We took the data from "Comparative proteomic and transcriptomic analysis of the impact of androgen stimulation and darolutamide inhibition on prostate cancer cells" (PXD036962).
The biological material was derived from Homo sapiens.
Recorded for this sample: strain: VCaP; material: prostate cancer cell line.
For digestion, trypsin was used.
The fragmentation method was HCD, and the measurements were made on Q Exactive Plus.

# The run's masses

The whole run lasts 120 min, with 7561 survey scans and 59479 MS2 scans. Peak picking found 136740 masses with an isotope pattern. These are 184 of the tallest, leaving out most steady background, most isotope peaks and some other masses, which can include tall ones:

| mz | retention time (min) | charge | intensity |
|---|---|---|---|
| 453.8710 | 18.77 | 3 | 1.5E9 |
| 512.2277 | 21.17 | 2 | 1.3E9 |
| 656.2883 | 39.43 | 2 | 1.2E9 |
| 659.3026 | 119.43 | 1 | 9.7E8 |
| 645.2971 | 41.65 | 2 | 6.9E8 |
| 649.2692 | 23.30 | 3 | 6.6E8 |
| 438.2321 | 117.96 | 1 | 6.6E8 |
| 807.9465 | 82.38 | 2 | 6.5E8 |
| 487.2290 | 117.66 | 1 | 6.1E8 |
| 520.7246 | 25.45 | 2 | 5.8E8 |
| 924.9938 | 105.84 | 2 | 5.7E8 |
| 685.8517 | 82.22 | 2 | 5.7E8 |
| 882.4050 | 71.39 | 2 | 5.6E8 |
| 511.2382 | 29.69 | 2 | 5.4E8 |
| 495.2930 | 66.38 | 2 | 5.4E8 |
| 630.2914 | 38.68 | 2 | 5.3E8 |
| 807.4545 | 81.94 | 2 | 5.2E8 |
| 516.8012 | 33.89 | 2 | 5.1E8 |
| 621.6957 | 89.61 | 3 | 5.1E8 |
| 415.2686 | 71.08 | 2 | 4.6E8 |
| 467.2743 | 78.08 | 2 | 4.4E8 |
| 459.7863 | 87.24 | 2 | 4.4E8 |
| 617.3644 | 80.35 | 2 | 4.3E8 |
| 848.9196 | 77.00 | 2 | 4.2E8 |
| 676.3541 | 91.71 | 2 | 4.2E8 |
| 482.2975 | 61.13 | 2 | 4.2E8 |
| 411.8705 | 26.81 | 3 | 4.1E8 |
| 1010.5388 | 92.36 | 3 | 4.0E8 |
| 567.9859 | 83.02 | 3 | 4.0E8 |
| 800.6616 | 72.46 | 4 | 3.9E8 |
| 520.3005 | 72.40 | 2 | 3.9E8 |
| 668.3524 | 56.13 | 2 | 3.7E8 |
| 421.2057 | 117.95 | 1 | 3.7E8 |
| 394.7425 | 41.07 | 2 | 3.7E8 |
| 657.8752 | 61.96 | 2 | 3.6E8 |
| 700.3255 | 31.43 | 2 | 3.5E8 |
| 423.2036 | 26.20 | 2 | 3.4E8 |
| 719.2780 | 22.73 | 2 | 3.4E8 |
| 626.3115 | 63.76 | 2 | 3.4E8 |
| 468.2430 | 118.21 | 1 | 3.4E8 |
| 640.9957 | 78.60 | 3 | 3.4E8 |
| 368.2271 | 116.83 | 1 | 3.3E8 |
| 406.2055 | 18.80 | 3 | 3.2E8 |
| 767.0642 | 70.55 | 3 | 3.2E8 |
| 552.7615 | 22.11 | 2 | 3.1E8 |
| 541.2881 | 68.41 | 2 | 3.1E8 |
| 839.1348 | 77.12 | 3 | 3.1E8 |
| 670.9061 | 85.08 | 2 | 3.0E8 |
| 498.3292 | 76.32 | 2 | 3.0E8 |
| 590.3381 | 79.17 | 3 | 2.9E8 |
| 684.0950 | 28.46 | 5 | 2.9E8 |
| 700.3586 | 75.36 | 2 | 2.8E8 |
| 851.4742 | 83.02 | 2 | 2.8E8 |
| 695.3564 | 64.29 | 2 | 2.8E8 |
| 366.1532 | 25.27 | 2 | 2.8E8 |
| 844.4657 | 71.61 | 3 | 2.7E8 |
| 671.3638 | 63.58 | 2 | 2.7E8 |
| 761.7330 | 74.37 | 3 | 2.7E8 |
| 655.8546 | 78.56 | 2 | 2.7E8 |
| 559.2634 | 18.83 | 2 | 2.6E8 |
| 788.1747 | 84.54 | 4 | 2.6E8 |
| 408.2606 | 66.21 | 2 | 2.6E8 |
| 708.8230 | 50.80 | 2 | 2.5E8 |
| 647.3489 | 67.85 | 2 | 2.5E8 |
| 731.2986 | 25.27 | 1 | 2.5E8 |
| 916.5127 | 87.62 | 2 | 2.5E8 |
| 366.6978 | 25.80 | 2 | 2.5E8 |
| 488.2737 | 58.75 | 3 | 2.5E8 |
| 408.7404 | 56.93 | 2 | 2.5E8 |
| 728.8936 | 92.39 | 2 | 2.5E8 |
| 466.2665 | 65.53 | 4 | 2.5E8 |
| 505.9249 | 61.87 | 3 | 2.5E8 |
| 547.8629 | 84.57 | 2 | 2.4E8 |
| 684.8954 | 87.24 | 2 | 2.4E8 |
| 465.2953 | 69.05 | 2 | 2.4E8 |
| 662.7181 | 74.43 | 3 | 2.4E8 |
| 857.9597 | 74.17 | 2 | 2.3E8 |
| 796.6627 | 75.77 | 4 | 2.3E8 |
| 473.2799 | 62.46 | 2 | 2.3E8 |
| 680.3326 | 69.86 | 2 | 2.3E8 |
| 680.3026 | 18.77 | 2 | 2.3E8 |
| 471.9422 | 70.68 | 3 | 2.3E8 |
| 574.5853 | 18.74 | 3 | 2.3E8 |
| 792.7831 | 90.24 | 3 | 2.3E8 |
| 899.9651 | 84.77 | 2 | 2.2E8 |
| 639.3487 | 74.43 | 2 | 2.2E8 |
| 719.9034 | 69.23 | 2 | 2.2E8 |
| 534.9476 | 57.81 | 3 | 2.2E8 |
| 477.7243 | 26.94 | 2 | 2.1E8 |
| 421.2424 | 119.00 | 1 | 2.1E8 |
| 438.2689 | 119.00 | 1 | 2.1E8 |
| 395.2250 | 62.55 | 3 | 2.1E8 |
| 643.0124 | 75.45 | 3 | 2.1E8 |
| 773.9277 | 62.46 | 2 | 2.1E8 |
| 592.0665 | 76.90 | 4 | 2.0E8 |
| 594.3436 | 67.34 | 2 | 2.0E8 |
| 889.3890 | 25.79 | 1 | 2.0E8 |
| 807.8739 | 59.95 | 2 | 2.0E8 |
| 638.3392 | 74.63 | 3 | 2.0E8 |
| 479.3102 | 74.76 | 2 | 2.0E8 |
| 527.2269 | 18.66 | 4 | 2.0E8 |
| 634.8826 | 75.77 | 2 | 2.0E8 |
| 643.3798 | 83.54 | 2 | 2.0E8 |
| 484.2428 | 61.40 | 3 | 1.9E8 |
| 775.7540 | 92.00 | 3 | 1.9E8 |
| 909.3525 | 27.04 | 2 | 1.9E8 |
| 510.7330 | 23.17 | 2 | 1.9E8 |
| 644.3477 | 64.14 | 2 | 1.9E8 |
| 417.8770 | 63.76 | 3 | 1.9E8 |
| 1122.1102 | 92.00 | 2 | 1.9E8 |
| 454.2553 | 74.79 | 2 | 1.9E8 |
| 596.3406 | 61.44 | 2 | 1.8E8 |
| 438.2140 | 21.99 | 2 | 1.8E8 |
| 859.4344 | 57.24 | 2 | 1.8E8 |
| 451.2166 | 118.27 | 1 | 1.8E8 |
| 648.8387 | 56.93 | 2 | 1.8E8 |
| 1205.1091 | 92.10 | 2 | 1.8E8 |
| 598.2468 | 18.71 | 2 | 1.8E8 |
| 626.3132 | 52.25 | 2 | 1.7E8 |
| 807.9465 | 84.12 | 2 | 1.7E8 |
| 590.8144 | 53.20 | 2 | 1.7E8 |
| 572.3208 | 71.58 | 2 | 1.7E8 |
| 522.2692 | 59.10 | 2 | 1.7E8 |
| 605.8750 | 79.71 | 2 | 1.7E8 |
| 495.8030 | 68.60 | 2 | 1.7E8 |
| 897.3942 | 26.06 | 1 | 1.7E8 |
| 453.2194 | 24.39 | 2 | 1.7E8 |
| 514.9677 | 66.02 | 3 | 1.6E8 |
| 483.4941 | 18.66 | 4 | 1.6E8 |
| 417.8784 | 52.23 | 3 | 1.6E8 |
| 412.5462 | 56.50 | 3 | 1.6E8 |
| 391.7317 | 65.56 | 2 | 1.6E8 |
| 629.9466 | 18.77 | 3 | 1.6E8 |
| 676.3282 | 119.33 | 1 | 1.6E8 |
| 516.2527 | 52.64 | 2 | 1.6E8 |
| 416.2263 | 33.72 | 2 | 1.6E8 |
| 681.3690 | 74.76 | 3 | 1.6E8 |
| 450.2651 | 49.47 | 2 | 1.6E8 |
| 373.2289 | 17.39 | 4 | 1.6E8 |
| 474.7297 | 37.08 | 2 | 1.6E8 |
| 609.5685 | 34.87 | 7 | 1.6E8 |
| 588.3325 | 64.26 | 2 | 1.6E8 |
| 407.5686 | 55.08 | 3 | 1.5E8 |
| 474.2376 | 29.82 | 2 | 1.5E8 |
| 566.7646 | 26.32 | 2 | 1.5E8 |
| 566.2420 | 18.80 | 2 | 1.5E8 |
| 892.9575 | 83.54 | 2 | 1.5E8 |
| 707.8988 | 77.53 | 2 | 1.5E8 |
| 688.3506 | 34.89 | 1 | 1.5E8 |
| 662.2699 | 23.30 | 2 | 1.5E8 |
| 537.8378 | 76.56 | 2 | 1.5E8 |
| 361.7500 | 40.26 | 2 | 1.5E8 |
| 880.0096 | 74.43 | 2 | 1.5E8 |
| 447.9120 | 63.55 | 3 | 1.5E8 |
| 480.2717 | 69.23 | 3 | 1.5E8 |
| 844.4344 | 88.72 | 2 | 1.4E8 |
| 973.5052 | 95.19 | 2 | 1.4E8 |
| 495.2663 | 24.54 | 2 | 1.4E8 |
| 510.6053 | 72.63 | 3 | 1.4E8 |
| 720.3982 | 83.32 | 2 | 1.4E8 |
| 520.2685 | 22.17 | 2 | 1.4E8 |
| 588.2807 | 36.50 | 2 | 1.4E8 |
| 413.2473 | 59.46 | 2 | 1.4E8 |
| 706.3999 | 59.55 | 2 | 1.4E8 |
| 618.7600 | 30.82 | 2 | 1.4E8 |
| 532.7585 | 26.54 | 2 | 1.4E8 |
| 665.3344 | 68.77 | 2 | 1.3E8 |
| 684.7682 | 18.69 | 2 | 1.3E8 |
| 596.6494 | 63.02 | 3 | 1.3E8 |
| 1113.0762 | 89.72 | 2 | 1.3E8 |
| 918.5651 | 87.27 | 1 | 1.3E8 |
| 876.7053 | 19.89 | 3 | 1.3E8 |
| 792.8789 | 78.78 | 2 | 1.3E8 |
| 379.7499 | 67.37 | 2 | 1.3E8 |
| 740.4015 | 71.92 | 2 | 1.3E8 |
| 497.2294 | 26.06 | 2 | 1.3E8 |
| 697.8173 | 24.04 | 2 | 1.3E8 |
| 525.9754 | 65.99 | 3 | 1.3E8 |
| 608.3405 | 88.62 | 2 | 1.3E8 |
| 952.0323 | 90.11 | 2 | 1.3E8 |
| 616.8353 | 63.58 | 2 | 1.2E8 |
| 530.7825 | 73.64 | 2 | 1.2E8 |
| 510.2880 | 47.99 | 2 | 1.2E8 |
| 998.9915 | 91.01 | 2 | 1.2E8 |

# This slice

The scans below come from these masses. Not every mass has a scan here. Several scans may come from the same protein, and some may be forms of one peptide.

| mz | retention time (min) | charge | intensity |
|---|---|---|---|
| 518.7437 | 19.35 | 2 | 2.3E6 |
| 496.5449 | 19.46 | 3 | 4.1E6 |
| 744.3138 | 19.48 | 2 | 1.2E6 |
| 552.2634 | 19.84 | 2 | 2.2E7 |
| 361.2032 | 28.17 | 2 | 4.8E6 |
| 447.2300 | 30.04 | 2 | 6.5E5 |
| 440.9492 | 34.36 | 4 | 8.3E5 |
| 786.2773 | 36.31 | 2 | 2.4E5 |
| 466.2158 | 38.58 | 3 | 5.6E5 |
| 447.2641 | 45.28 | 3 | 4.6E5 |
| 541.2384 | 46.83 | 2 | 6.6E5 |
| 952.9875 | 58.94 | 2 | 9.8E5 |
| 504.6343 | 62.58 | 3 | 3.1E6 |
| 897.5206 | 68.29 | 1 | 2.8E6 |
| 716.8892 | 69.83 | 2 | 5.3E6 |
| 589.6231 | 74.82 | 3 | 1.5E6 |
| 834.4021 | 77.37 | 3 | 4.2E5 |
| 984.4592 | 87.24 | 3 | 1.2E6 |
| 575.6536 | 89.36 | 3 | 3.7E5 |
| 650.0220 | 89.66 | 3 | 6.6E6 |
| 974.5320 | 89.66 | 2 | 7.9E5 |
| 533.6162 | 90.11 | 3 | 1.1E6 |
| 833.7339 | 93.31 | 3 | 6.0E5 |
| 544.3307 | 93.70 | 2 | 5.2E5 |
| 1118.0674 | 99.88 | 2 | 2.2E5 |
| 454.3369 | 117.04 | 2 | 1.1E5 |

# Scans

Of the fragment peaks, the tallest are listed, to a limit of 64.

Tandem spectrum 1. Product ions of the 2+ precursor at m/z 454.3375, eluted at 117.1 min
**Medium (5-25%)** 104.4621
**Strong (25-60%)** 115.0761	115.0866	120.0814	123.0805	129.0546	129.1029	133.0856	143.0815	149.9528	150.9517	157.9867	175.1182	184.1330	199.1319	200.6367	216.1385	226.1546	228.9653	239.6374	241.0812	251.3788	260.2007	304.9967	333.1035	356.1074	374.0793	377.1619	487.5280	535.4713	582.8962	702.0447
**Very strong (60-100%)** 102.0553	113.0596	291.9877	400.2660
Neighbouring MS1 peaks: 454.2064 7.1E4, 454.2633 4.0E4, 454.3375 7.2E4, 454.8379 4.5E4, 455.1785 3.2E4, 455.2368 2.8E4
Peak identities: -
Suggested sequence: unidentified

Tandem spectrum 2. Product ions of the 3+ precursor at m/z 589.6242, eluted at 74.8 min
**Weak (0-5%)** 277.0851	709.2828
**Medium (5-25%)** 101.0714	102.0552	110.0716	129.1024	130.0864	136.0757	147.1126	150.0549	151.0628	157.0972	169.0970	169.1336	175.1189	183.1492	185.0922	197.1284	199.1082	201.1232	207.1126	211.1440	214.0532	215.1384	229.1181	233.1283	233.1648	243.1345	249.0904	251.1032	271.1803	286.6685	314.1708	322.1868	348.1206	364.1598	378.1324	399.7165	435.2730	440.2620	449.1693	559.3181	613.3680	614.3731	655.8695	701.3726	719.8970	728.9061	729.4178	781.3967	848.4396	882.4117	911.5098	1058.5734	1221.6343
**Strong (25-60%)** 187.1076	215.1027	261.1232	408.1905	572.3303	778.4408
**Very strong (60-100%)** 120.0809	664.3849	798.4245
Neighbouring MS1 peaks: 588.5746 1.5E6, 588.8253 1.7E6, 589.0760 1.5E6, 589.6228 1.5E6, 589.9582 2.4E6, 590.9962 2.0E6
Peak identities: 175.1189 (y1); 322.1868 (y2); 435.2730 (y3); 572.3303 (y4); 286.6685 (y4²⁺); 701.3726 (y5); 798.4245 (y6); 399.7165 (y6²⁺); 911.5098 (y7); 1058.5734 (y8); 1221.6343 (y9); 249.0904 (b2); 378.1324 (b3); 449.1693 (b4); 709.2828 (b6); 781.3967 (y6-NH3); 185.0922 (b2-CH4SO); 348.1206 (int M[Oxidation]EA); 364.1598 (int PEH); 408.1905 (int PYF); 102.0552 (imm E); 110.0716 (imm H); 120.0809 (imm F); 136.0757 (imm Y)
Suggested sequence: TM[Oxidation]EAPYFLPEHIFR
Confidence: 0.99
Source protein: Protein EFR3 homolog A (EFR3A, Q14156)

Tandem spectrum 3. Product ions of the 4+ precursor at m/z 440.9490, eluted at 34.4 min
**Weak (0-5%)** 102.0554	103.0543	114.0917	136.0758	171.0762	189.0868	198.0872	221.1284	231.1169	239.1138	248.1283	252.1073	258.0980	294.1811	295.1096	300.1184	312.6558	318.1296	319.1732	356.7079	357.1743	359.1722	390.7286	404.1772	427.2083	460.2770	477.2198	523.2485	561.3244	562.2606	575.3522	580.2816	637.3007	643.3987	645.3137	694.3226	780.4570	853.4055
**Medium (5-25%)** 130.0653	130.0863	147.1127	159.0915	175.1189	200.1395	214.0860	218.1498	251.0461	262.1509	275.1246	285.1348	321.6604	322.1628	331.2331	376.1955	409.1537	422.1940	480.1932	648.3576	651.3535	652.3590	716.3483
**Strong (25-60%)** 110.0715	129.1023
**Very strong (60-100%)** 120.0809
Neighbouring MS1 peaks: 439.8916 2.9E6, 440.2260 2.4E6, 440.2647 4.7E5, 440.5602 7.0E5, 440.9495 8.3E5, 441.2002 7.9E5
Peak identities: 175.1189 (y1); 262.1509 (y2); 376.1955 (y3); 295.1096 (b2); 409.1537 (b3); 645.3137 (y5-CH4SO); 716.3483 (y6-CH4SO); 853.4055 (y7-CH4SO); 110.0715 (imm H); 120.0809 (imm F); 159.0915 (imm W)
Suggested sequence: FM[Oxidation]NLANHHAM[Oxidation]WNSR
Confidence: 0.90
Source protein: Proteasome adapter and scaffold protein ECM29 (ECPAS, Q5VYK3)
Probable second peptide in the scan: FHHTFSTEIAK/3 at m/z 439.89, with 147.1127 (y1); 218.1498 (y2); 285.1348 (b2); 331.2331 (y3); 422.1940 (b3); 460.2770 (y4); 561.3244 (y5); 648.3576 (y6)

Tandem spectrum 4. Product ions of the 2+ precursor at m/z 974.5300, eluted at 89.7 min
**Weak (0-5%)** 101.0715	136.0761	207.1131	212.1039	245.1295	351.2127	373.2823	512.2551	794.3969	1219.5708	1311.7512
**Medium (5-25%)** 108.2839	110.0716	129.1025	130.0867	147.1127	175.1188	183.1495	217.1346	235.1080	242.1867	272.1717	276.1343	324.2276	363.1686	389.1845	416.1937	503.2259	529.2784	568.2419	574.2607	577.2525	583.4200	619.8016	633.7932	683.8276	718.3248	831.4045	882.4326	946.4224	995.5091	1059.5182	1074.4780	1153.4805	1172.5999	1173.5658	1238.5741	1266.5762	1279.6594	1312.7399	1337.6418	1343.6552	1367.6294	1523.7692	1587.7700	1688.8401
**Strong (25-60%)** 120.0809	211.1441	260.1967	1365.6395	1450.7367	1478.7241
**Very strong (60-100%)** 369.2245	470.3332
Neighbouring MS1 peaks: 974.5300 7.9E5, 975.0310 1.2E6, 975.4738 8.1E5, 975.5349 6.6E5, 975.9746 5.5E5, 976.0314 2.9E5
Peak identities: 147.1127 (y1); 260.1967 (y2); 373.2823 (y3); 470.3332 (y4); 583.4200 (y5); 1153.4805 (b9); 577.2525 (b9²⁺); 1266.5762 (b10); 633.7932 (b10²⁺); 1365.6395 (b11); 1478.7241 (b12); 1688.8401 (b14); 129.1025 (y1-H2O); 130.0867 (y1-NH3); 242.1867 (y2-H2O); 568.2419 (b9-H2O²⁺); 1238.5741 (a10); 1337.6418 (a11); 1450.7367 (a12); 183.1495 (int IP-CO); 207.1131 (int FS-CO); 211.1441 (int IP); 235.1080 (int FS); 324.2276 (int IPL); 101.0715 (imm Q); 120.0809 (imm F)
Suggested sequence: EDRFQEFSNIVIPLIK
Confidence: 0.90
Source protein: Proteasome adapter and scaffold protein ECM29 (ECPAS, Q5VYK3)
Probable second peptide in the scan: GAFSPFGNIIDLSM[Oxidation]DPPR/2 at m/z 975.48, with 175.1188 (y1); 272.1717 (y2); 276.1343 (b3); 363.1686 (b4); 369.2245 (y3); 831.4045 (y7); 1059.5182 (y9); 1172.5999 (y10); 1343.6552 (y12)

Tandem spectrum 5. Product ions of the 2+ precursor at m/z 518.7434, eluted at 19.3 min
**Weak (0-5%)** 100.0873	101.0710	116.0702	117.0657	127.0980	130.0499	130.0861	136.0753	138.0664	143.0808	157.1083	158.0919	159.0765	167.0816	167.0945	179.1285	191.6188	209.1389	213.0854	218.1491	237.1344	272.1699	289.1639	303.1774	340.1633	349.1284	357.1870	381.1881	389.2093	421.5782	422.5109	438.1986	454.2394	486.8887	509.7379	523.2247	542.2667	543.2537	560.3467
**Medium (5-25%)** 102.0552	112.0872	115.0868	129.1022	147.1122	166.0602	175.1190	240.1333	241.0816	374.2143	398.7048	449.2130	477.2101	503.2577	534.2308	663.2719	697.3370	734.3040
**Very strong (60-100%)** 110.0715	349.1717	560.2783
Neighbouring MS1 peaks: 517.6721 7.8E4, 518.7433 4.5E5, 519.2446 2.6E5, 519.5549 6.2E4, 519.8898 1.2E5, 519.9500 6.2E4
Peak identities: 175.1190 (y1); 303.1774 (y2); 374.2143 (y3); 503.2577 (y4); 560.2783 (y5); 697.3370 (y6); 349.1717 (y6²⁺); 398.7048 (y7²⁺); 241.0816 (b2); 477.2101 (b4); 534.2308 (b5); 663.2719 (b6); 734.3040 (b7); 157.1083 (y1-H2O); 158.0919 (y1-NH3); 357.1870 (y3-NH3); 542.2667 (y5-H2O); 543.2537 (y5-NH3); 340.1633 (y6-H2O²⁺); 102.0552 (a1); 213.0854 (a2); 449.2130 (a4); 509.7379 (parent-H2O²⁺); 209.1389 (int VH-CO); 237.1344 (int VH); 101.0710 (imm Q); 110.0715 (imm H); 112.0872 (imm R-NH3)
Suggested sequence: EE[Dehydrated]VHGEAQR
Confidence: 0.55
Could also be: E[Dehydrated]EVHGEAQR (0.35)
Source protein: Proteasome adapter and scaffold protein ECM29 (ECPAS, Q5VYK3)

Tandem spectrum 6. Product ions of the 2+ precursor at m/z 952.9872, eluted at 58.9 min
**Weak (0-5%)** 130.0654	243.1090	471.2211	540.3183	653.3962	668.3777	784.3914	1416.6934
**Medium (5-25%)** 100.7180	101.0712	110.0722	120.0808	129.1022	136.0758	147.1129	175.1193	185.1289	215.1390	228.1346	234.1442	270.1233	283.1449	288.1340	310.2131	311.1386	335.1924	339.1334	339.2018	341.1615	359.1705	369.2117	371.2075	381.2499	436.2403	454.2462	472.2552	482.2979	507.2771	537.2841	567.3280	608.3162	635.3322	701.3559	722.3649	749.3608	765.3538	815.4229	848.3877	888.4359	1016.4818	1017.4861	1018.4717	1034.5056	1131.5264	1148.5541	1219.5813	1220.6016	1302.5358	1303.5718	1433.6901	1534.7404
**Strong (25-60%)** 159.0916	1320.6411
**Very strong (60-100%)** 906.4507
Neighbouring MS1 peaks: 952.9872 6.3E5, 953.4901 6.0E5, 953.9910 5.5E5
Peak identities: 147.1129 (y1); 234.1442 (y2); 335.1924 (y3); 436.2403 (y4); 507.2771 (y5); 635.3322 (y6); 722.3649 (y7); 906.4507 (y9); 1034.5056 (y10); 1148.5541 (y11); 1219.5813 (y12); 1320.6411 (y13); 185.1289 (b2); 371.2075 (b3); 472.2552 (b4); 129.1022 (y1-H2O); 888.4359 (y9-H2O); 1017.4861 (y10-NH3); 1131.5264 (y11-NH3); 1416.6934 (y14-NH3); 454.2462 (b4-H2O); 567.3280 (b5-H2O); 668.3777 (b6-H2O); 215.1390 (int TL); 243.1090 (int NQ); 270.1233 (int WT-H2O); 288.1340 (int WT); 341.1615 (int AWT-H2O); 359.1705 (int AWT); 471.2211 (int PSSQA); 101.0712 (imm Q); 159.0916 (imm W)
Suggested sequence: LAWTLTANQPSSQATTSK
Confidence: 0.99
Source protein: Gamma-tubulin complex component 3 (TUBGCP3, Q96CW5)

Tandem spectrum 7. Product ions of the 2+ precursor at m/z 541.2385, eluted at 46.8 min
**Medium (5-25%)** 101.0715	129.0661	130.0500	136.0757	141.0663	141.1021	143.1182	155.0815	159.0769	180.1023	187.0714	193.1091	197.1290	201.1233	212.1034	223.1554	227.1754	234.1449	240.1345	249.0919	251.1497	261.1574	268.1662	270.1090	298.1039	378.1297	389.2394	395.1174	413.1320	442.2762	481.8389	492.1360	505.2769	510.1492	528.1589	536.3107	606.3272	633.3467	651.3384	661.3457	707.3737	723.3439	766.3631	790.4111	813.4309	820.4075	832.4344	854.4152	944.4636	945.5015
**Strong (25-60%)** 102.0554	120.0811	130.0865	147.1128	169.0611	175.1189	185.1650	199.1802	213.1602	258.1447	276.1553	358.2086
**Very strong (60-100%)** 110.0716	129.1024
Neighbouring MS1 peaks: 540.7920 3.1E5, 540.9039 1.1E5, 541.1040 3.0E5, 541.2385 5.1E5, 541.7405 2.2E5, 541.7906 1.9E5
Peak identities: 147.1128 (y1); 276.1553 (y2); 389.2394 (y3); 536.3107 (y4); 651.3384 (y5); 766.3631 (y6); 187.0714 (b2); 129.1024 (y1-H2O); 130.0865 (y1-NH3); 258.1447 (y2-H2O); 169.0611 (b2-H2O); 298.1039 (b3-H2O); 413.1320 (b4-H2O); 528.1589 (b5-H2O); 102.0554 (a1); 159.0769 (a2); 378.1297 (int DDF); 120.0811 (imm F)
Suggested sequence: EGEDDFLEK
Confidence: 0.99
Source protein: Methionine synthase (MTR, Q99707)

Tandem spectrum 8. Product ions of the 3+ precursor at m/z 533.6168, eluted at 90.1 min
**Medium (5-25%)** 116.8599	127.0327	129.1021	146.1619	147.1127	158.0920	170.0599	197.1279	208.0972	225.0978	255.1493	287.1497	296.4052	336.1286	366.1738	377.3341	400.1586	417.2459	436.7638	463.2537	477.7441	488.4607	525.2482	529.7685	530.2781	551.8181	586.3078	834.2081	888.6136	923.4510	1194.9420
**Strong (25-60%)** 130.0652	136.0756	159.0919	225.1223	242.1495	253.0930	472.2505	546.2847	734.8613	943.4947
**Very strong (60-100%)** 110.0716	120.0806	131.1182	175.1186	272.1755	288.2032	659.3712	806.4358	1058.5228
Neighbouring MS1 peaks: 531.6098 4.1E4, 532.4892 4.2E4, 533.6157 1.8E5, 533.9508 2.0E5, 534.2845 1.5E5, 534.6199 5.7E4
Peak identities: 175.1186 (y1); 288.2032 (y2); 417.2459 (y3); 546.2847 (y4); 659.3712 (y5); 806.4358 (y6); 943.4947 (y7); 472.2505 (y7²⁺); 1058.5228 (y8); 529.7685 (y8²⁺); 586.3078 (y9²⁺); 242.1495 (b2); 158.0920 (y1-NH3); 463.2537 (y7-H2O²⁺); 734.8613 (y11-NH3²⁺); 225.1223 (b2-NH3); 923.4510 (b7-NH3); 225.0978 (int DH-CO); 253.0930 (int DH); 366.1738 (int IDH); 400.1586 (int DHF); 110.0716 (imm H); 120.0806 (imm F); 159.0919 (imm W)
Suggested sequence: IQWIDHFIEELR
Confidence: 0.99
Source protein: Ubiquitin carboxyl-terminal hydrolase 9Y (USP9Y, O00507)

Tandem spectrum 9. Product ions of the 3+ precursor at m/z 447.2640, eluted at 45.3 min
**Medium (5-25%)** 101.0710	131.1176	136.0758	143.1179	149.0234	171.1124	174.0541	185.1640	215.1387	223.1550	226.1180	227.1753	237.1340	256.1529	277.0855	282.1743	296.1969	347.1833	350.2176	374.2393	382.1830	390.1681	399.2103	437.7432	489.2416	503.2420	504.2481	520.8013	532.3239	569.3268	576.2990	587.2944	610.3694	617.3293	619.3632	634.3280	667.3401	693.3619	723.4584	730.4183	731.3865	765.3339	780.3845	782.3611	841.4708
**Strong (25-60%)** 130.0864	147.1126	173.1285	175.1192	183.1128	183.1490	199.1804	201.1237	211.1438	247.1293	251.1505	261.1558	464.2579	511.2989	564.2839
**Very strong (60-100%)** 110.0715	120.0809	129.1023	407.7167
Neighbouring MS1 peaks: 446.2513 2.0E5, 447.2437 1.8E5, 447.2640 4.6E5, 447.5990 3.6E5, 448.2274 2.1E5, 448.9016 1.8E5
Peak identities: 147.1126 (y1); 261.1558 (y2); 374.2393 (y3); 511.2989 (y4); 256.1529 (y4²⁺); 610.3694 (y5); 723.4584 (y6); 504.2481 (b4); 617.3293 (b5); 730.4183 (b6); 129.1023 (y1-H2O); 130.0864 (y1-NH3); 211.1438 (b2-NH3); 350.2176 (int LVH); 390.1681 (int M[Oxidation]EL); 464.2579 (int VHLN); 489.2416 (int VM[Oxidation]EL); 110.0715 (imm H)
Suggested sequence: KVM[Oxidation]ELLVHLNK
Confidence: 0.99
Source protein: Proteasome adapter and scaffold protein ECM29 (ECPAS, Q5VYK3)

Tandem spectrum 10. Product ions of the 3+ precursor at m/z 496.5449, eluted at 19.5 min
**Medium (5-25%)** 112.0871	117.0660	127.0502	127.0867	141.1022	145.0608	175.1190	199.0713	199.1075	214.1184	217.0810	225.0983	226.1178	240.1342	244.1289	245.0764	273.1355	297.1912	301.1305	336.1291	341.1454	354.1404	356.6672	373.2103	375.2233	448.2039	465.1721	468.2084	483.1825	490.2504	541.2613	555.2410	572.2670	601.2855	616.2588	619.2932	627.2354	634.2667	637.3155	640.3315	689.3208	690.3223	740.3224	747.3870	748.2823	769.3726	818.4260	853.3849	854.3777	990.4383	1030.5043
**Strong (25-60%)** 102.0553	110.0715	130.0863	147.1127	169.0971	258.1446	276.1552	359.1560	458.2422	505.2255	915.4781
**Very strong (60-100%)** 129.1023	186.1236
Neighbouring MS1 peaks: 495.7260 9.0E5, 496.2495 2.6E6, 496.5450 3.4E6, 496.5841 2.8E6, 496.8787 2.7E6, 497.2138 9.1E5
Peak identities: 147.1127 (y1); 276.1552 (y2); 448.2039 (y4); 505.2255 (y5); 634.2667 (y6); 990.4383 (y9); 145.0608 (b2); 627.2354 (b6); 740.3224 (b7); 129.1023 (y1-H2O); 130.0863 (y1-NH3); 258.1446 (y2-H2O); 616.2588 (y6-H2O); 555.2410 (y10-H2O²⁺); 127.0502 (b2-H2O); 117.0660 (a2); 336.1291 (int ESH-H2O); 354.1404 (int ESH); 483.1825 (int ESHE); 102.0553 (imm E); 110.0715 (imm H)
Suggested sequence: GSESHELNEGGDEK
Confidence: 0.99
Source protein: F-actin-uncapping protein LRRC16A (CARMIL1, Q5VZK9)

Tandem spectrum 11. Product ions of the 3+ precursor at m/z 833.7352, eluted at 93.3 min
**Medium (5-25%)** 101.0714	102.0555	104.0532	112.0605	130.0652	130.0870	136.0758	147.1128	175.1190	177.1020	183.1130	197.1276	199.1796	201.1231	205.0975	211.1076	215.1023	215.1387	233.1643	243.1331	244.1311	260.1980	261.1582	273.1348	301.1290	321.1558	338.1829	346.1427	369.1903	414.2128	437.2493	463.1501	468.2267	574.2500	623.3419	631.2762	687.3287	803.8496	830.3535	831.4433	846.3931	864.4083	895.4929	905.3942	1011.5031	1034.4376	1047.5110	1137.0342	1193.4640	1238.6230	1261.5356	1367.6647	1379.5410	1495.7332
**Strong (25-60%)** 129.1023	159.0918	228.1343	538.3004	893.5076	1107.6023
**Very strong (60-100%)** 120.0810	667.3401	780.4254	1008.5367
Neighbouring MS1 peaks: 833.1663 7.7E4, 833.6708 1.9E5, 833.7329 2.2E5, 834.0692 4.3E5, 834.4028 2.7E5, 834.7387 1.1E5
Peak identities: 175.1190 (y1); 338.1829 (y2); 437.2493 (y3); 538.3004 (y4); 667.3401 (y5); 780.4254 (y6); 893.5076 (y7); 1008.5367 (y8); 1107.6023 (y9); 1495.7332 (y12); 228.1343 (b2); 414.2128 (b3); 1261.5356 (b10); 631.2762 (b10²⁺); 803.8496 (b13²⁺); 321.1558 (y2-NH3); 211.1076 (b2-NH3); 468.2267 (b4-NH3); 183.1130 (int TV-H2O); 201.1231 (int TV); 215.1023 (int VD); 215.1387 (int IE-CO); 243.1331 (int IE); 244.1311 (int DK); 273.1348 (int NW-CO); 301.1290 (int NW); 346.1427 (int MVD); 463.1501 (int AM[Oxidation]ED); 101.0714 (imm Q); 102.0555 (imm E); 104.0532 (imm M); 136.0758 (imm Y); 159.0918 (imm W)
Suggested sequence: INWAM[Oxidation]EDKQEMVDIIETVYR
Confidence: 0.99
Source protein: Thioredoxin-like protein 4A (TXNL4A, P83876)

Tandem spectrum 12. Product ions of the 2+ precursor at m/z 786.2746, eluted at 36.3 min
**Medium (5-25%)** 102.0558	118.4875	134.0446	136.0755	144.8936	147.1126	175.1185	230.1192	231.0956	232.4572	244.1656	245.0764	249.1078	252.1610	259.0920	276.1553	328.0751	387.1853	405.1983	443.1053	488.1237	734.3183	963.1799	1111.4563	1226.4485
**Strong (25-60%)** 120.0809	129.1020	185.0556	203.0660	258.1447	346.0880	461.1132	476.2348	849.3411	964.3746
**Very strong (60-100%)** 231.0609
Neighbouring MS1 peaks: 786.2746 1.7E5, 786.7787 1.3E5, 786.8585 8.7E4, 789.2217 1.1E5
Peak identities: 147.1126 (y1); 276.1553 (y2); 405.1983 (y3); 476.2348 (y4); 734.3183 (y6); 849.3411 (y7); 964.3746 (y8); 231.0609 (b2); 346.0880 (b3); 461.1132 (b4); 129.1020 (y1-H2O); 258.1447 (y2-H2O); 387.1853 (y3-H2O); 328.0751 (b3-H2O); 443.1053 (b4-H2O); 203.0660 (a2); 231.0956 (int EE-CO); 245.0764 (int DE); 259.0920 (int EE); 102.0558 (imm E); 120.0809 (imm F)
Suggested sequence: DDDDFDDEEAEEK
Confidence: 0.99
Source protein: Nucleophosmin (NPM1, P06748)

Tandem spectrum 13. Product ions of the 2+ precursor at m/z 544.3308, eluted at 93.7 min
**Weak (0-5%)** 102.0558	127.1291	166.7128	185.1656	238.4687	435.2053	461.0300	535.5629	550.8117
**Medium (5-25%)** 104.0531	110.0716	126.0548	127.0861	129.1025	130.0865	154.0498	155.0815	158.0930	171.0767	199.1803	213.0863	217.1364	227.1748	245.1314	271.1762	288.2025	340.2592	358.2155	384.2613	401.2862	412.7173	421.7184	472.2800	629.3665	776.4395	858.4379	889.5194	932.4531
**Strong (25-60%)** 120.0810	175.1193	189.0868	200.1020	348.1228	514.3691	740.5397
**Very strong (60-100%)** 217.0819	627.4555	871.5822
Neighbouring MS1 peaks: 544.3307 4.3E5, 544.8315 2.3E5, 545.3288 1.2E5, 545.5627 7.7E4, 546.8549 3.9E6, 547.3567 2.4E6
Peak identities: 175.1193 (y1); 288.2025 (y2); 401.2862 (y3); 514.3691 (y4); 627.4555 (y5); 740.5397 (y6); 871.5822 (y7); 217.0819 (b2); 348.1228 (b3); 158.0930 (y1-NH3); 271.1762 (y2-NH3); 384.2613 (y3-NH3); 189.0868 (a2); 199.1803 (int LL-CO); 217.1364 (int ML-CO); 227.1748 (int LL); 245.1314 (int ML); 340.2592 (int LLL); 358.2155 (int MLL); 102.0558 (imm E); 104.0531 (imm M)
Suggested sequence: SEMLLLLLR
Confidence: 0.99
Source protein: Integrator complex subunit 10 (INTS10, Q9NVR2)

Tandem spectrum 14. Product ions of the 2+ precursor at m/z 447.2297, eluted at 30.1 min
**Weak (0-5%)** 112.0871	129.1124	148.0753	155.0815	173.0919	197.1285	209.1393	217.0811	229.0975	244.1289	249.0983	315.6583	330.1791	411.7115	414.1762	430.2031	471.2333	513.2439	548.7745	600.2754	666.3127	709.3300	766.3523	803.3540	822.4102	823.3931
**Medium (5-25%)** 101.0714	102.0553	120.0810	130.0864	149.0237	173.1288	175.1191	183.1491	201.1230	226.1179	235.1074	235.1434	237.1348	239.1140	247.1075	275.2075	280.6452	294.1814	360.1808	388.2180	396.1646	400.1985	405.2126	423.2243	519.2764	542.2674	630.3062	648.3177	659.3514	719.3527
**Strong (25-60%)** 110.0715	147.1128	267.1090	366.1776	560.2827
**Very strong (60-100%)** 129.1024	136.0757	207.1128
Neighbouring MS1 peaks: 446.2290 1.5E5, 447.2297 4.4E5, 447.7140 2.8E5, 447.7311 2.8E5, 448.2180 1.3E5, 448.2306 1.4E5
Peak identities: 147.1128 (y1); 294.1814 (y2); 423.2243 (y3); 560.2827 (y4); 280.6452 (y4²⁺); 659.3514 (y5); 330.1791 (y5²⁺); 822.4102 (y6); 411.7115 (y6²⁺); 235.1074 (b2); 471.2333 (b4); 600.2754 (b5); 129.1024 (y1-H2O); 130.0864 (y1-NH3); 405.2126 (y3-H2O); 542.2674 (y4-H2O); 207.1128 (a2); 209.1393 (int VH-CO); 237.1348 (int VH); 239.1140 (int HE-CO); 249.0983 (int HE-H2O); 267.1090 (int HE); 366.1776 (int VHE); 396.1646 (int HEF-H2O); 400.1985 (int YVH); 414.1762 (int HEF); 513.2439 (int VHEF); 102.0553 (imm E); 110.0715 (imm H); 120.0810 (imm F); 136.0757 (imm Y)
Suggested sequence: AYVHEFK
Confidence: 0.99
Source protein: Aminopeptidase B (RNPEP, Q9H4A4)

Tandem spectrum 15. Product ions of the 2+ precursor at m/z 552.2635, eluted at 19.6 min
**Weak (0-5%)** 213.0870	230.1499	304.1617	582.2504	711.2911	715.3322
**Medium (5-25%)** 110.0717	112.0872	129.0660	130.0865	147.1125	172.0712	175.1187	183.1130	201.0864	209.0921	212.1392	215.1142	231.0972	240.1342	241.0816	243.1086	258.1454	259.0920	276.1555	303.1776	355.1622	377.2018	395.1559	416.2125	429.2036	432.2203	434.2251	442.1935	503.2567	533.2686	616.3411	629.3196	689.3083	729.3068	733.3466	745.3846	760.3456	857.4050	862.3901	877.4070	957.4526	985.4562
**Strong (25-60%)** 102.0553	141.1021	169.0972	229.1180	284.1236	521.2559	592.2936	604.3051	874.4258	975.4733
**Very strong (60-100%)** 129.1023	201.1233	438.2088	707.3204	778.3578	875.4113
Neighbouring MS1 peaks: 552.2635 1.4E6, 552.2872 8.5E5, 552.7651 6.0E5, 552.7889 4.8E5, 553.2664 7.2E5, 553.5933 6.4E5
Peak identities: 147.1125 (y1); 276.1555 (y2); 377.2018 (y3); 434.2251 (y4); 521.2559 (y5); 592.2936 (y6); 707.3204 (y7); 778.3578 (y8); 875.4113 (y9); 438.2088 (y9²⁺); 229.1180 (b2); 129.1023 (y1-H2O); 130.0865 (y1-NH3); 258.1454 (y2-H2O); 416.2125 (y4-H2O); 689.3083 (y7-H2O); 760.3456 (y8-H2O); 857.4050 (y9-H2O); 429.2036 (y9-H2O²⁺); 201.1233 (a2); 141.1021 (int PA-CO); 169.0972 (int PA); 213.0870 (int TE-H2O); 231.0972 (int TE); 284.1236 (int PAD); 355.1622 (int PADA); 442.1935 (int PADAS); 102.0553 (imm E)
Suggested sequence: VEPADASGTEK
Confidence: 0.99
Source protein: 4-trimethylaminobutyraldehyde dehydrogenase (ALDH9A1, P49189)

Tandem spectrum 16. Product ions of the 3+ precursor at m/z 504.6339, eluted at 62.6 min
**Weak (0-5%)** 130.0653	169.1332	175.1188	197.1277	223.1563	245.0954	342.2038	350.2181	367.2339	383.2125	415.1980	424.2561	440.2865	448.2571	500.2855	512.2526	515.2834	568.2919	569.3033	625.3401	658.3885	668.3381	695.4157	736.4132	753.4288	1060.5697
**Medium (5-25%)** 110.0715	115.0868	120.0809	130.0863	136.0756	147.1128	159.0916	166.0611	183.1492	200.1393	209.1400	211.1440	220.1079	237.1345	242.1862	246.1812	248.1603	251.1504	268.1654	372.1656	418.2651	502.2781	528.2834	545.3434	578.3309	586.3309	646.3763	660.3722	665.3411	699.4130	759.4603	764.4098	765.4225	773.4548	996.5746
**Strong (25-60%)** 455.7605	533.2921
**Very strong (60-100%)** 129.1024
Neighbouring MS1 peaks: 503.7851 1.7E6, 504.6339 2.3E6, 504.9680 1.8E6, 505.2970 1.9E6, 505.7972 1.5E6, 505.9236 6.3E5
Peak identities: 147.1128 (y1); 248.1603 (y2); 418.2651 (y4); 533.2921 (y5); 646.3763 (y6); 759.4603 (y7); 502.2781 (y9²⁺); 1060.5697 (y10); 242.1862 (b2); 753.4288 (b7); 129.1024 (y1-H2O); 130.0863 (y1-NH3); 515.2834 (y5-H2O); 996.5746 (y10-CH4SO); 578.3309 (y11-H2O²⁺); 268.1654 (int PLG); 342.2038 (int LLN[Deamidated]); 415.1980 (int LGPM[Oxidation]); 512.2526 (int PLGPM[Oxidation]); 625.3401 (int PLGPM[Oxidation]L)
Suggested sequence: IKPLGPM[Oxidation]LLN[Deamidated]GLTK
Confidence: 0.99
Source protein: Proteasome adapter and scaffold protein ECM29 (ECPAS, Q5VYK3)

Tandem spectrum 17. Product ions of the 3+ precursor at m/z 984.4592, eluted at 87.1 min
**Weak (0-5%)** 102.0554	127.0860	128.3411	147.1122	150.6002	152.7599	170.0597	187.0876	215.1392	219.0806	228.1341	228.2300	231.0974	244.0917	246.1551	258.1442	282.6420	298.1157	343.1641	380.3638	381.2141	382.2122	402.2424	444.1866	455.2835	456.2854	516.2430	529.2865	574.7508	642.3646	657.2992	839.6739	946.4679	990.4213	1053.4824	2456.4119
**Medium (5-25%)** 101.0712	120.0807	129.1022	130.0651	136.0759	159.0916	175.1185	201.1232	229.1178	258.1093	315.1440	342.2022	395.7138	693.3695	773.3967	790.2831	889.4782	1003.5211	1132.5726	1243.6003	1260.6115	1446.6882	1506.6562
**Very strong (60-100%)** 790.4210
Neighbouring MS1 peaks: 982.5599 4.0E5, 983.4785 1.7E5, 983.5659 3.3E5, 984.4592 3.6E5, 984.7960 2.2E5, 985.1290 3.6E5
Peak identities: 175.1185 (y1); 402.2424 (y4); 693.3695 (y7); 790.4210 (y8); 395.7138 (y8²⁺); 889.4782 (y9); 1003.5211 (y10); 1132.5726 (y11); 1260.6115 (y12); 1446.6882 (y13); 773.3967 (y14²⁺); 990.4213 (b8); 1243.6003 (y12-NH3); 201.1232 (int EV-CO); 228.1341 (int NL); 229.1178 (int EV); 231.0974 (int TE); 244.0917 (int EN); 258.1093 (int QE); 258.1442 (int EK); 315.1440 (int WQ); 444.1866 (int WQE); 516.2430 (int WTEV); 101.0712 (imm Q); 102.0554 (imm E); 120.0807 (imm F); 159.0916 (imm W)
Suggested sequence: SEKEEC[Carbamidomethyl]NLWTEVWQENVPGSFGGIR
Confidence: 0.90
Source protein: Proteasome adapter and scaffold protein ECM29 (ECPAS, Q5VYK3)

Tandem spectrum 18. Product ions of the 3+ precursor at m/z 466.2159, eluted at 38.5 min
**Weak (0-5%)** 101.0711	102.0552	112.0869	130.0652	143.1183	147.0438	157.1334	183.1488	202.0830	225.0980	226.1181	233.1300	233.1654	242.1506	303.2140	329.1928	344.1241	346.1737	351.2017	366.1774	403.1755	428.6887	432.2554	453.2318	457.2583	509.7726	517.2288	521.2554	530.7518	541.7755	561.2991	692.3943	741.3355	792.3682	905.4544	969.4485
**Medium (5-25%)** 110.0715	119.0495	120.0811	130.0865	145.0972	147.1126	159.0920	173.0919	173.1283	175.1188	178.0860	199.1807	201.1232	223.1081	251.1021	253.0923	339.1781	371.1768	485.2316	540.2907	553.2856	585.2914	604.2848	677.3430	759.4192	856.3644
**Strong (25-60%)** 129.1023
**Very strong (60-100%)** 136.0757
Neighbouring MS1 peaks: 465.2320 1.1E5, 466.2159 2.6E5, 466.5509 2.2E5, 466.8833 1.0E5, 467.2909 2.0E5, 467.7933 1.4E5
Peak identities: 175.1188 (y1); 403.1755 (y6²⁺); 517.2288 (y8²⁺); 251.1021 (b2); 329.1928 (y3-CH4SO); 604.2848 (y5-CH4SO); 371.1768 (y6-CH4SO²⁺); 485.2316 (y8-CH4SO²⁺); 346.1737 (b3-H2O); 223.1081 (a2); 366.1774 (int LDH); 101.0711 (imm Q); 110.0715 (imm H); 112.0869 (imm R-NH3); 136.0757 (imm Y)
Suggested sequence: YSLLDHM[Oxidation]QAM[Oxidation]R
Confidence: 0.98
Source protein: Gamma-tubulin complex component 3 (TUBGCP3, Q96CW5)

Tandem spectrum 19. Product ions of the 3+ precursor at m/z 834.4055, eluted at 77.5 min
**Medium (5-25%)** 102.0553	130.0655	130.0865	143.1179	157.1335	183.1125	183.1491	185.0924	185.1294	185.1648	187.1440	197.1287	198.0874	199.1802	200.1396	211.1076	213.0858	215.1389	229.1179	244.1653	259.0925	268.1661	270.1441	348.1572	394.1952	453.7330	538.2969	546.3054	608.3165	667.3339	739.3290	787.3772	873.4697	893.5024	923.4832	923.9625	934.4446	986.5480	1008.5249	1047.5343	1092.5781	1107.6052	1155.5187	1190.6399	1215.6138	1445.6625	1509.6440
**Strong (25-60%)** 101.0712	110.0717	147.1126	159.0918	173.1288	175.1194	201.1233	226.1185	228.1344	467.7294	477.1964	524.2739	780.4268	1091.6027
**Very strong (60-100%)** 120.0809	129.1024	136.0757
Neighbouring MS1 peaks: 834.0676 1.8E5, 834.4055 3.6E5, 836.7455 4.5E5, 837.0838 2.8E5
Peak identities: 175.1194 (y1); 538.2969 (y4); 667.3339 (y5); 780.4268 (y6); 893.5024 (y7); 1008.5249 (y8); 1107.6052 (y9); 934.4446 (y15²⁺); 228.1344 (b2); 211.1076 (b2-NH3); 200.1396 (a2); 101.0712 (imm Q); 102.0553 (imm E); 136.0757 (imm Y); 159.0918 (imm W)
Suggested sequence: INWAM[Oxidation]EDKQEMVDIIETVYR picked at isotope +2
Confidence: 0.55
Could also be: INWAMEDKQEM[Oxidation]VDIIETVYR picked at isotope +2 (0.30)
Source protein: Thioredoxin-like protein 4A (TXNL4A, P83876)

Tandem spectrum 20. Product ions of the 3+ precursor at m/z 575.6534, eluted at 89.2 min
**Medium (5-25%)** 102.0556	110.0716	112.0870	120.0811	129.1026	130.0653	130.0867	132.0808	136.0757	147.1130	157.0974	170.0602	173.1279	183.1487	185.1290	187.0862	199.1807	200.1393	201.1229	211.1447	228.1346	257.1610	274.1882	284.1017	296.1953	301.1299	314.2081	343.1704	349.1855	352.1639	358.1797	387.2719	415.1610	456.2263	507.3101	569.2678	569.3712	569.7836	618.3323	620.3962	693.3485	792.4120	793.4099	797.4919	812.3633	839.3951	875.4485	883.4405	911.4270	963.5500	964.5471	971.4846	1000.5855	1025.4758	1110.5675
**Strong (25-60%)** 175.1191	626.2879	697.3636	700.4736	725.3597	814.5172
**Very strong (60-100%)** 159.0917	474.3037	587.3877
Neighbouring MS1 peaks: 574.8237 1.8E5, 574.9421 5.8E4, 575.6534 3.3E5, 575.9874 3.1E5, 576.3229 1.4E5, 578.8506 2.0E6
Peak identities: 175.1191 (y1); 274.1882 (y2); 387.2719 (y3); 474.3037 (y4); 587.3877 (y5); 700.4736 (y6); 814.5172 (y7); 1000.5855 (y8); 343.1704 (b3); 569.2678 (b5); 626.2879 (b6); 725.3597 (b7); 911.4270 (b8); 456.2263 (b8²⁺); 1025.4758 (b9); 569.7836 (b10²⁺); 257.1610 (y2-NH3); 569.3712 (y5-H2O); 797.4919 (y7-NH3); 697.3636 (a7); 883.4405 (a8); 129.1026 (int GV-CO); 157.0974 (int GV); 173.1279 (int LS-CO); 200.1393 (int NL-CO); 201.1229 (int LS); 228.1346 (int NL); 296.1953 (int LLS-H2O); 301.1299 (int WN); 314.2081 (int LLS); 102.0556 (imm E); 112.0870 (imm R-NH3); 159.0917 (imm W)
Suggested sequence: GREPEGVWNLLSIVR
Confidence: 0.99
Source protein: Zinc finger SWIM domain-containing protein 8 (ZSWIM8, A7E2V4)

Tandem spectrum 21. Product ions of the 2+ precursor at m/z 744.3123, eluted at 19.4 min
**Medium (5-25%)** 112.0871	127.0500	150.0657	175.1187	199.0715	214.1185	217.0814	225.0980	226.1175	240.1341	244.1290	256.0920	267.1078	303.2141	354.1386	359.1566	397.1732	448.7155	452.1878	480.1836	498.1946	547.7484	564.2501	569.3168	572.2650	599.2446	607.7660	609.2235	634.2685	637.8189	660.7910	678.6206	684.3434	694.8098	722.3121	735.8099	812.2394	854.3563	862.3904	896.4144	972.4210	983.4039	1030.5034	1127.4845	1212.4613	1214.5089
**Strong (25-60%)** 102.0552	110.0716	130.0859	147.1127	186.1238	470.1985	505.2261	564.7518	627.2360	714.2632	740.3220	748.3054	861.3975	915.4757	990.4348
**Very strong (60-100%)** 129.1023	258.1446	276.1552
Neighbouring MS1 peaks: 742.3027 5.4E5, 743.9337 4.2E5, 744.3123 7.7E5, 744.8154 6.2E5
The same neutral mass as scan 10, in a different charge state and at about the same time. Recurring here: scan 10's b6, b7, y1, y2, y5, y6 and y9.
Peak identities: 147.1127 (y1); 276.1552 (y2); 505.2261 (y5); 634.2685 (y6); 748.3054 (y7); 861.3975 (y8); 990.4348 (y9); 1127.4845 (y10); 564.2501 (y10²⁺); 1214.5089 (y11); 607.7660 (y11²⁺); 498.1946 (b5); 627.2360 (b6); 740.3220 (b7); 854.3563 (b8); 983.4039 (b9); 1212.4613 (b12); 129.1023 (y1-H2O); 130.0859 (y1-NH3); 258.1446 (y2-H2O); 972.4210 (y9-H2O); 599.2446 (y11-NH3²⁺); 127.0500 (b2-H2O); 256.0920 (b3-H2O); 480.1836 (b5-H2O); 609.2235 (b6-H2O); 722.3121 (b7-H2O); 470.1985 (a5); 735.8099 (parent-NH3²⁺); 199.0715 (int SE-H2O); 217.0814 (int SE); 225.0980 (int SH); 267.1078 (int HE); 354.1386 (int ESH); 102.0552 (imm E); 110.0716 (imm H); 564.7518 (y10²⁺+i)
Suggested sequence: GSESHELNEGGDEK
Confidence: 0.99
Source protein: F-actin-uncapping protein LRRC16A (CARMIL1, Q5VZK9)

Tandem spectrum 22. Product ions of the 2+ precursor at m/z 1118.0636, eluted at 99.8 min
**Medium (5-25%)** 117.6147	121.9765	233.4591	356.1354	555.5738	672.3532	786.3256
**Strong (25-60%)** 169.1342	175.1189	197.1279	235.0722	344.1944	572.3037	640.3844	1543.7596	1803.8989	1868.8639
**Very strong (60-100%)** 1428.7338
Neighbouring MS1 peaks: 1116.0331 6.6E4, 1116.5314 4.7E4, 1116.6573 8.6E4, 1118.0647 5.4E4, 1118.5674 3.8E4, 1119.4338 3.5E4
Peak identities: 175.1189 (y1); 1428.7338 (y13); 1543.7596 (y14); 1803.8989 (y16); 235.0722 (b2); 197.1279 (int PV); 344.1944 (int PVF); 572.3037 (int PVFLD)
Suggested sequence: SM[Oxidation]PVFLDPADIATLEGISWR picked at isotope +1
Confidence: 0.90
Source protein: FHF complex subunit HOOK-interacting protein 2B (FHIP2B, Q86V87)

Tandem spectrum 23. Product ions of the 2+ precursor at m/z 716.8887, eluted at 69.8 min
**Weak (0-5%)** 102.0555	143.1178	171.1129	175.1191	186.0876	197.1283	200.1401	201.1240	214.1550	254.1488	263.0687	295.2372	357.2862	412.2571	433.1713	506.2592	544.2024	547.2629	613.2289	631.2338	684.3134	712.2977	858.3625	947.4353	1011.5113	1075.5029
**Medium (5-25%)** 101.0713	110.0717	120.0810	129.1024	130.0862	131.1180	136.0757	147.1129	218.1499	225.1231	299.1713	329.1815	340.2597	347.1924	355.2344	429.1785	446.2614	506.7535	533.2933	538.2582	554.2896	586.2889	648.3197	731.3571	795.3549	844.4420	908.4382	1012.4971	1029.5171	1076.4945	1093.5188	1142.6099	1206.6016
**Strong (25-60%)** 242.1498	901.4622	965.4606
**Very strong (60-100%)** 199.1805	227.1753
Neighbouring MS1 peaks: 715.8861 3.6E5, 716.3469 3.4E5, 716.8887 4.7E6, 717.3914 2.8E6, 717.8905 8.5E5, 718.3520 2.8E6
Peak identities: 147.1129 (y1); 218.1499 (y2); 347.1924 (y3); 446.2614 (y4); 533.2933 (y5); 648.3197 (y6); 795.3549 (y7); 908.4382 (y8); 965.4606 (y9); 1093.5188 (y10); 547.2629 (y10²⁺); 1206.6016 (y11); 227.1753 (b2); 340.2597 (b3); 129.1024 (y1-H2O); 130.0862 (y1-NH3); 200.1401 (y2-H2O); 201.1240 (y2-NH3); 329.1815 (y3-H2O); 731.3571 (y7-CH4SO); 844.4420 (y8-CH4SO); 901.4622 (y9-CH4SO); 1029.5171 (y10-CH4SO); 1075.5029 (y10-H2O); 1076.4945 (y10-NH3); 538.2582 (y10-H2O²⁺); 1142.6099 (y11-CH4SO); 199.1805 (a2); 143.1178 (int GL-CO); 171.1129 (int GL); 186.0876 (int QG); 214.1550 (int LQ-CO); 242.1498 (int LQ); 263.0687 (int M[Oxidation]D); 299.1713 (int LQG); 355.2344 (int LLQ); 412.2571 (int LLQG); 101.0713 (imm Q); 102.0555 (imm E)
Suggested sequence: LLLQGLM[Oxidation]DSVEAK
Confidence: 0.99
Source protein: Proteasome adapter and scaffold protein ECM29 (ECPAS, Q5VYK3)

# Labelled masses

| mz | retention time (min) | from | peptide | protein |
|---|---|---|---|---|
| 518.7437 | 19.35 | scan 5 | EE[Dehydrated]VHGEAQR (site uncertain) | ECPAS |
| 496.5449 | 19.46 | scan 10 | GSESHELNEGGDEK | CARMIL1 |
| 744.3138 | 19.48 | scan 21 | GSESHELNEGGDEK | CARMIL1 |
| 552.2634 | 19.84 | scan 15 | VEPADASGTEK | ALDH9A1 |
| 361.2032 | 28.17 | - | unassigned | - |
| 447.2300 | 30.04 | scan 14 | AYVHEFK | RNPEP |
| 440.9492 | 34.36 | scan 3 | FM[Oxidation]NLANHHAM[Oxidation]WNSR | ECPAS |
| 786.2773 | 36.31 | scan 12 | DDDDFDDEEAEEK | NPM1 |
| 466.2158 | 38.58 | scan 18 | YSLLDHM[Oxidation]QAM[Oxidation]R | TUBGCP3 |
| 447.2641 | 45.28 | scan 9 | KVM[Oxidation]ELLVHLNK | ECPAS |
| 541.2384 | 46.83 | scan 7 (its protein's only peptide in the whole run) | EGEDDFLEK | MTR (rests on one peptide) |
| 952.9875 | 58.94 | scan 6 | LAWTLTANQPSSQATTSK | TUBGCP3 |
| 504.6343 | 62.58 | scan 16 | IKPLGPM[Oxidation]LLN[Deamidated]GLTK | ECPAS |
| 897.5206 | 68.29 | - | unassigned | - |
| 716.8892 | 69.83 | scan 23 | LLLQGLM[Oxidation]DSVEAK | ECPAS |
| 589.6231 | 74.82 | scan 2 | TM[Oxidation]EAPYFLPEHIFR | EFR3A |
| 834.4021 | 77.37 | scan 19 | INWAM[Oxidation]EDKQEMVDIIETVYR picked at isotope +2 (site uncertain) | TXNL4A |
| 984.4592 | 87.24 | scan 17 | SEKEEC[Carbamidomethyl]NLWTEVWQENVPGSFGGIR | ECPAS |
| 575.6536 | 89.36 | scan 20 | GREPEGVWNLLSIVR | ZSWIM8 |
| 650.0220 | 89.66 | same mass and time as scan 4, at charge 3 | EDRFQEFSNIVIPLIK | ECPAS |
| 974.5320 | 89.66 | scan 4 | EDRFQEFSNIVIPLIK | ECPAS |
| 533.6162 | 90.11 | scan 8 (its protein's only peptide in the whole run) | IQWIDHFIEELR | USP9Y (rests on one peptide) |
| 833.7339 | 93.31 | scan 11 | INWAM[Oxidation]EDKQEMVDIIETVYR | TXNL4A |
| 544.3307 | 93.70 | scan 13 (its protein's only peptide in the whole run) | SEMLLLLLR | INTS10 (rests on one peptide) |
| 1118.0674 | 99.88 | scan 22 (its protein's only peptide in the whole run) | SM[Oxidation]PVFLDPADIATLEGISWR picked at isotope +1 | FHIP2B (rests on one peptide) |
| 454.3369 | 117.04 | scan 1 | unassigned | - |

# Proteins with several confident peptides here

- Scans 3, 4, 5, 9, 16, 17 and 23: 7 peptides of Proteasome adapter and scaffold protein ECM29 (ECPAS, Q5VYK3). These scans cover residues 57-67, 391-404, 528-536, 880-892, 1085-1098, 1498-1522 and 1648-1663 of its 1845 residues.
- Scans 6 and 18: 2 peptides of Gamma-tubulin complex component 3 (TUBGCP3, Q96CW5). These scans cover residues 203-220 and 553-563 of its 907 residues.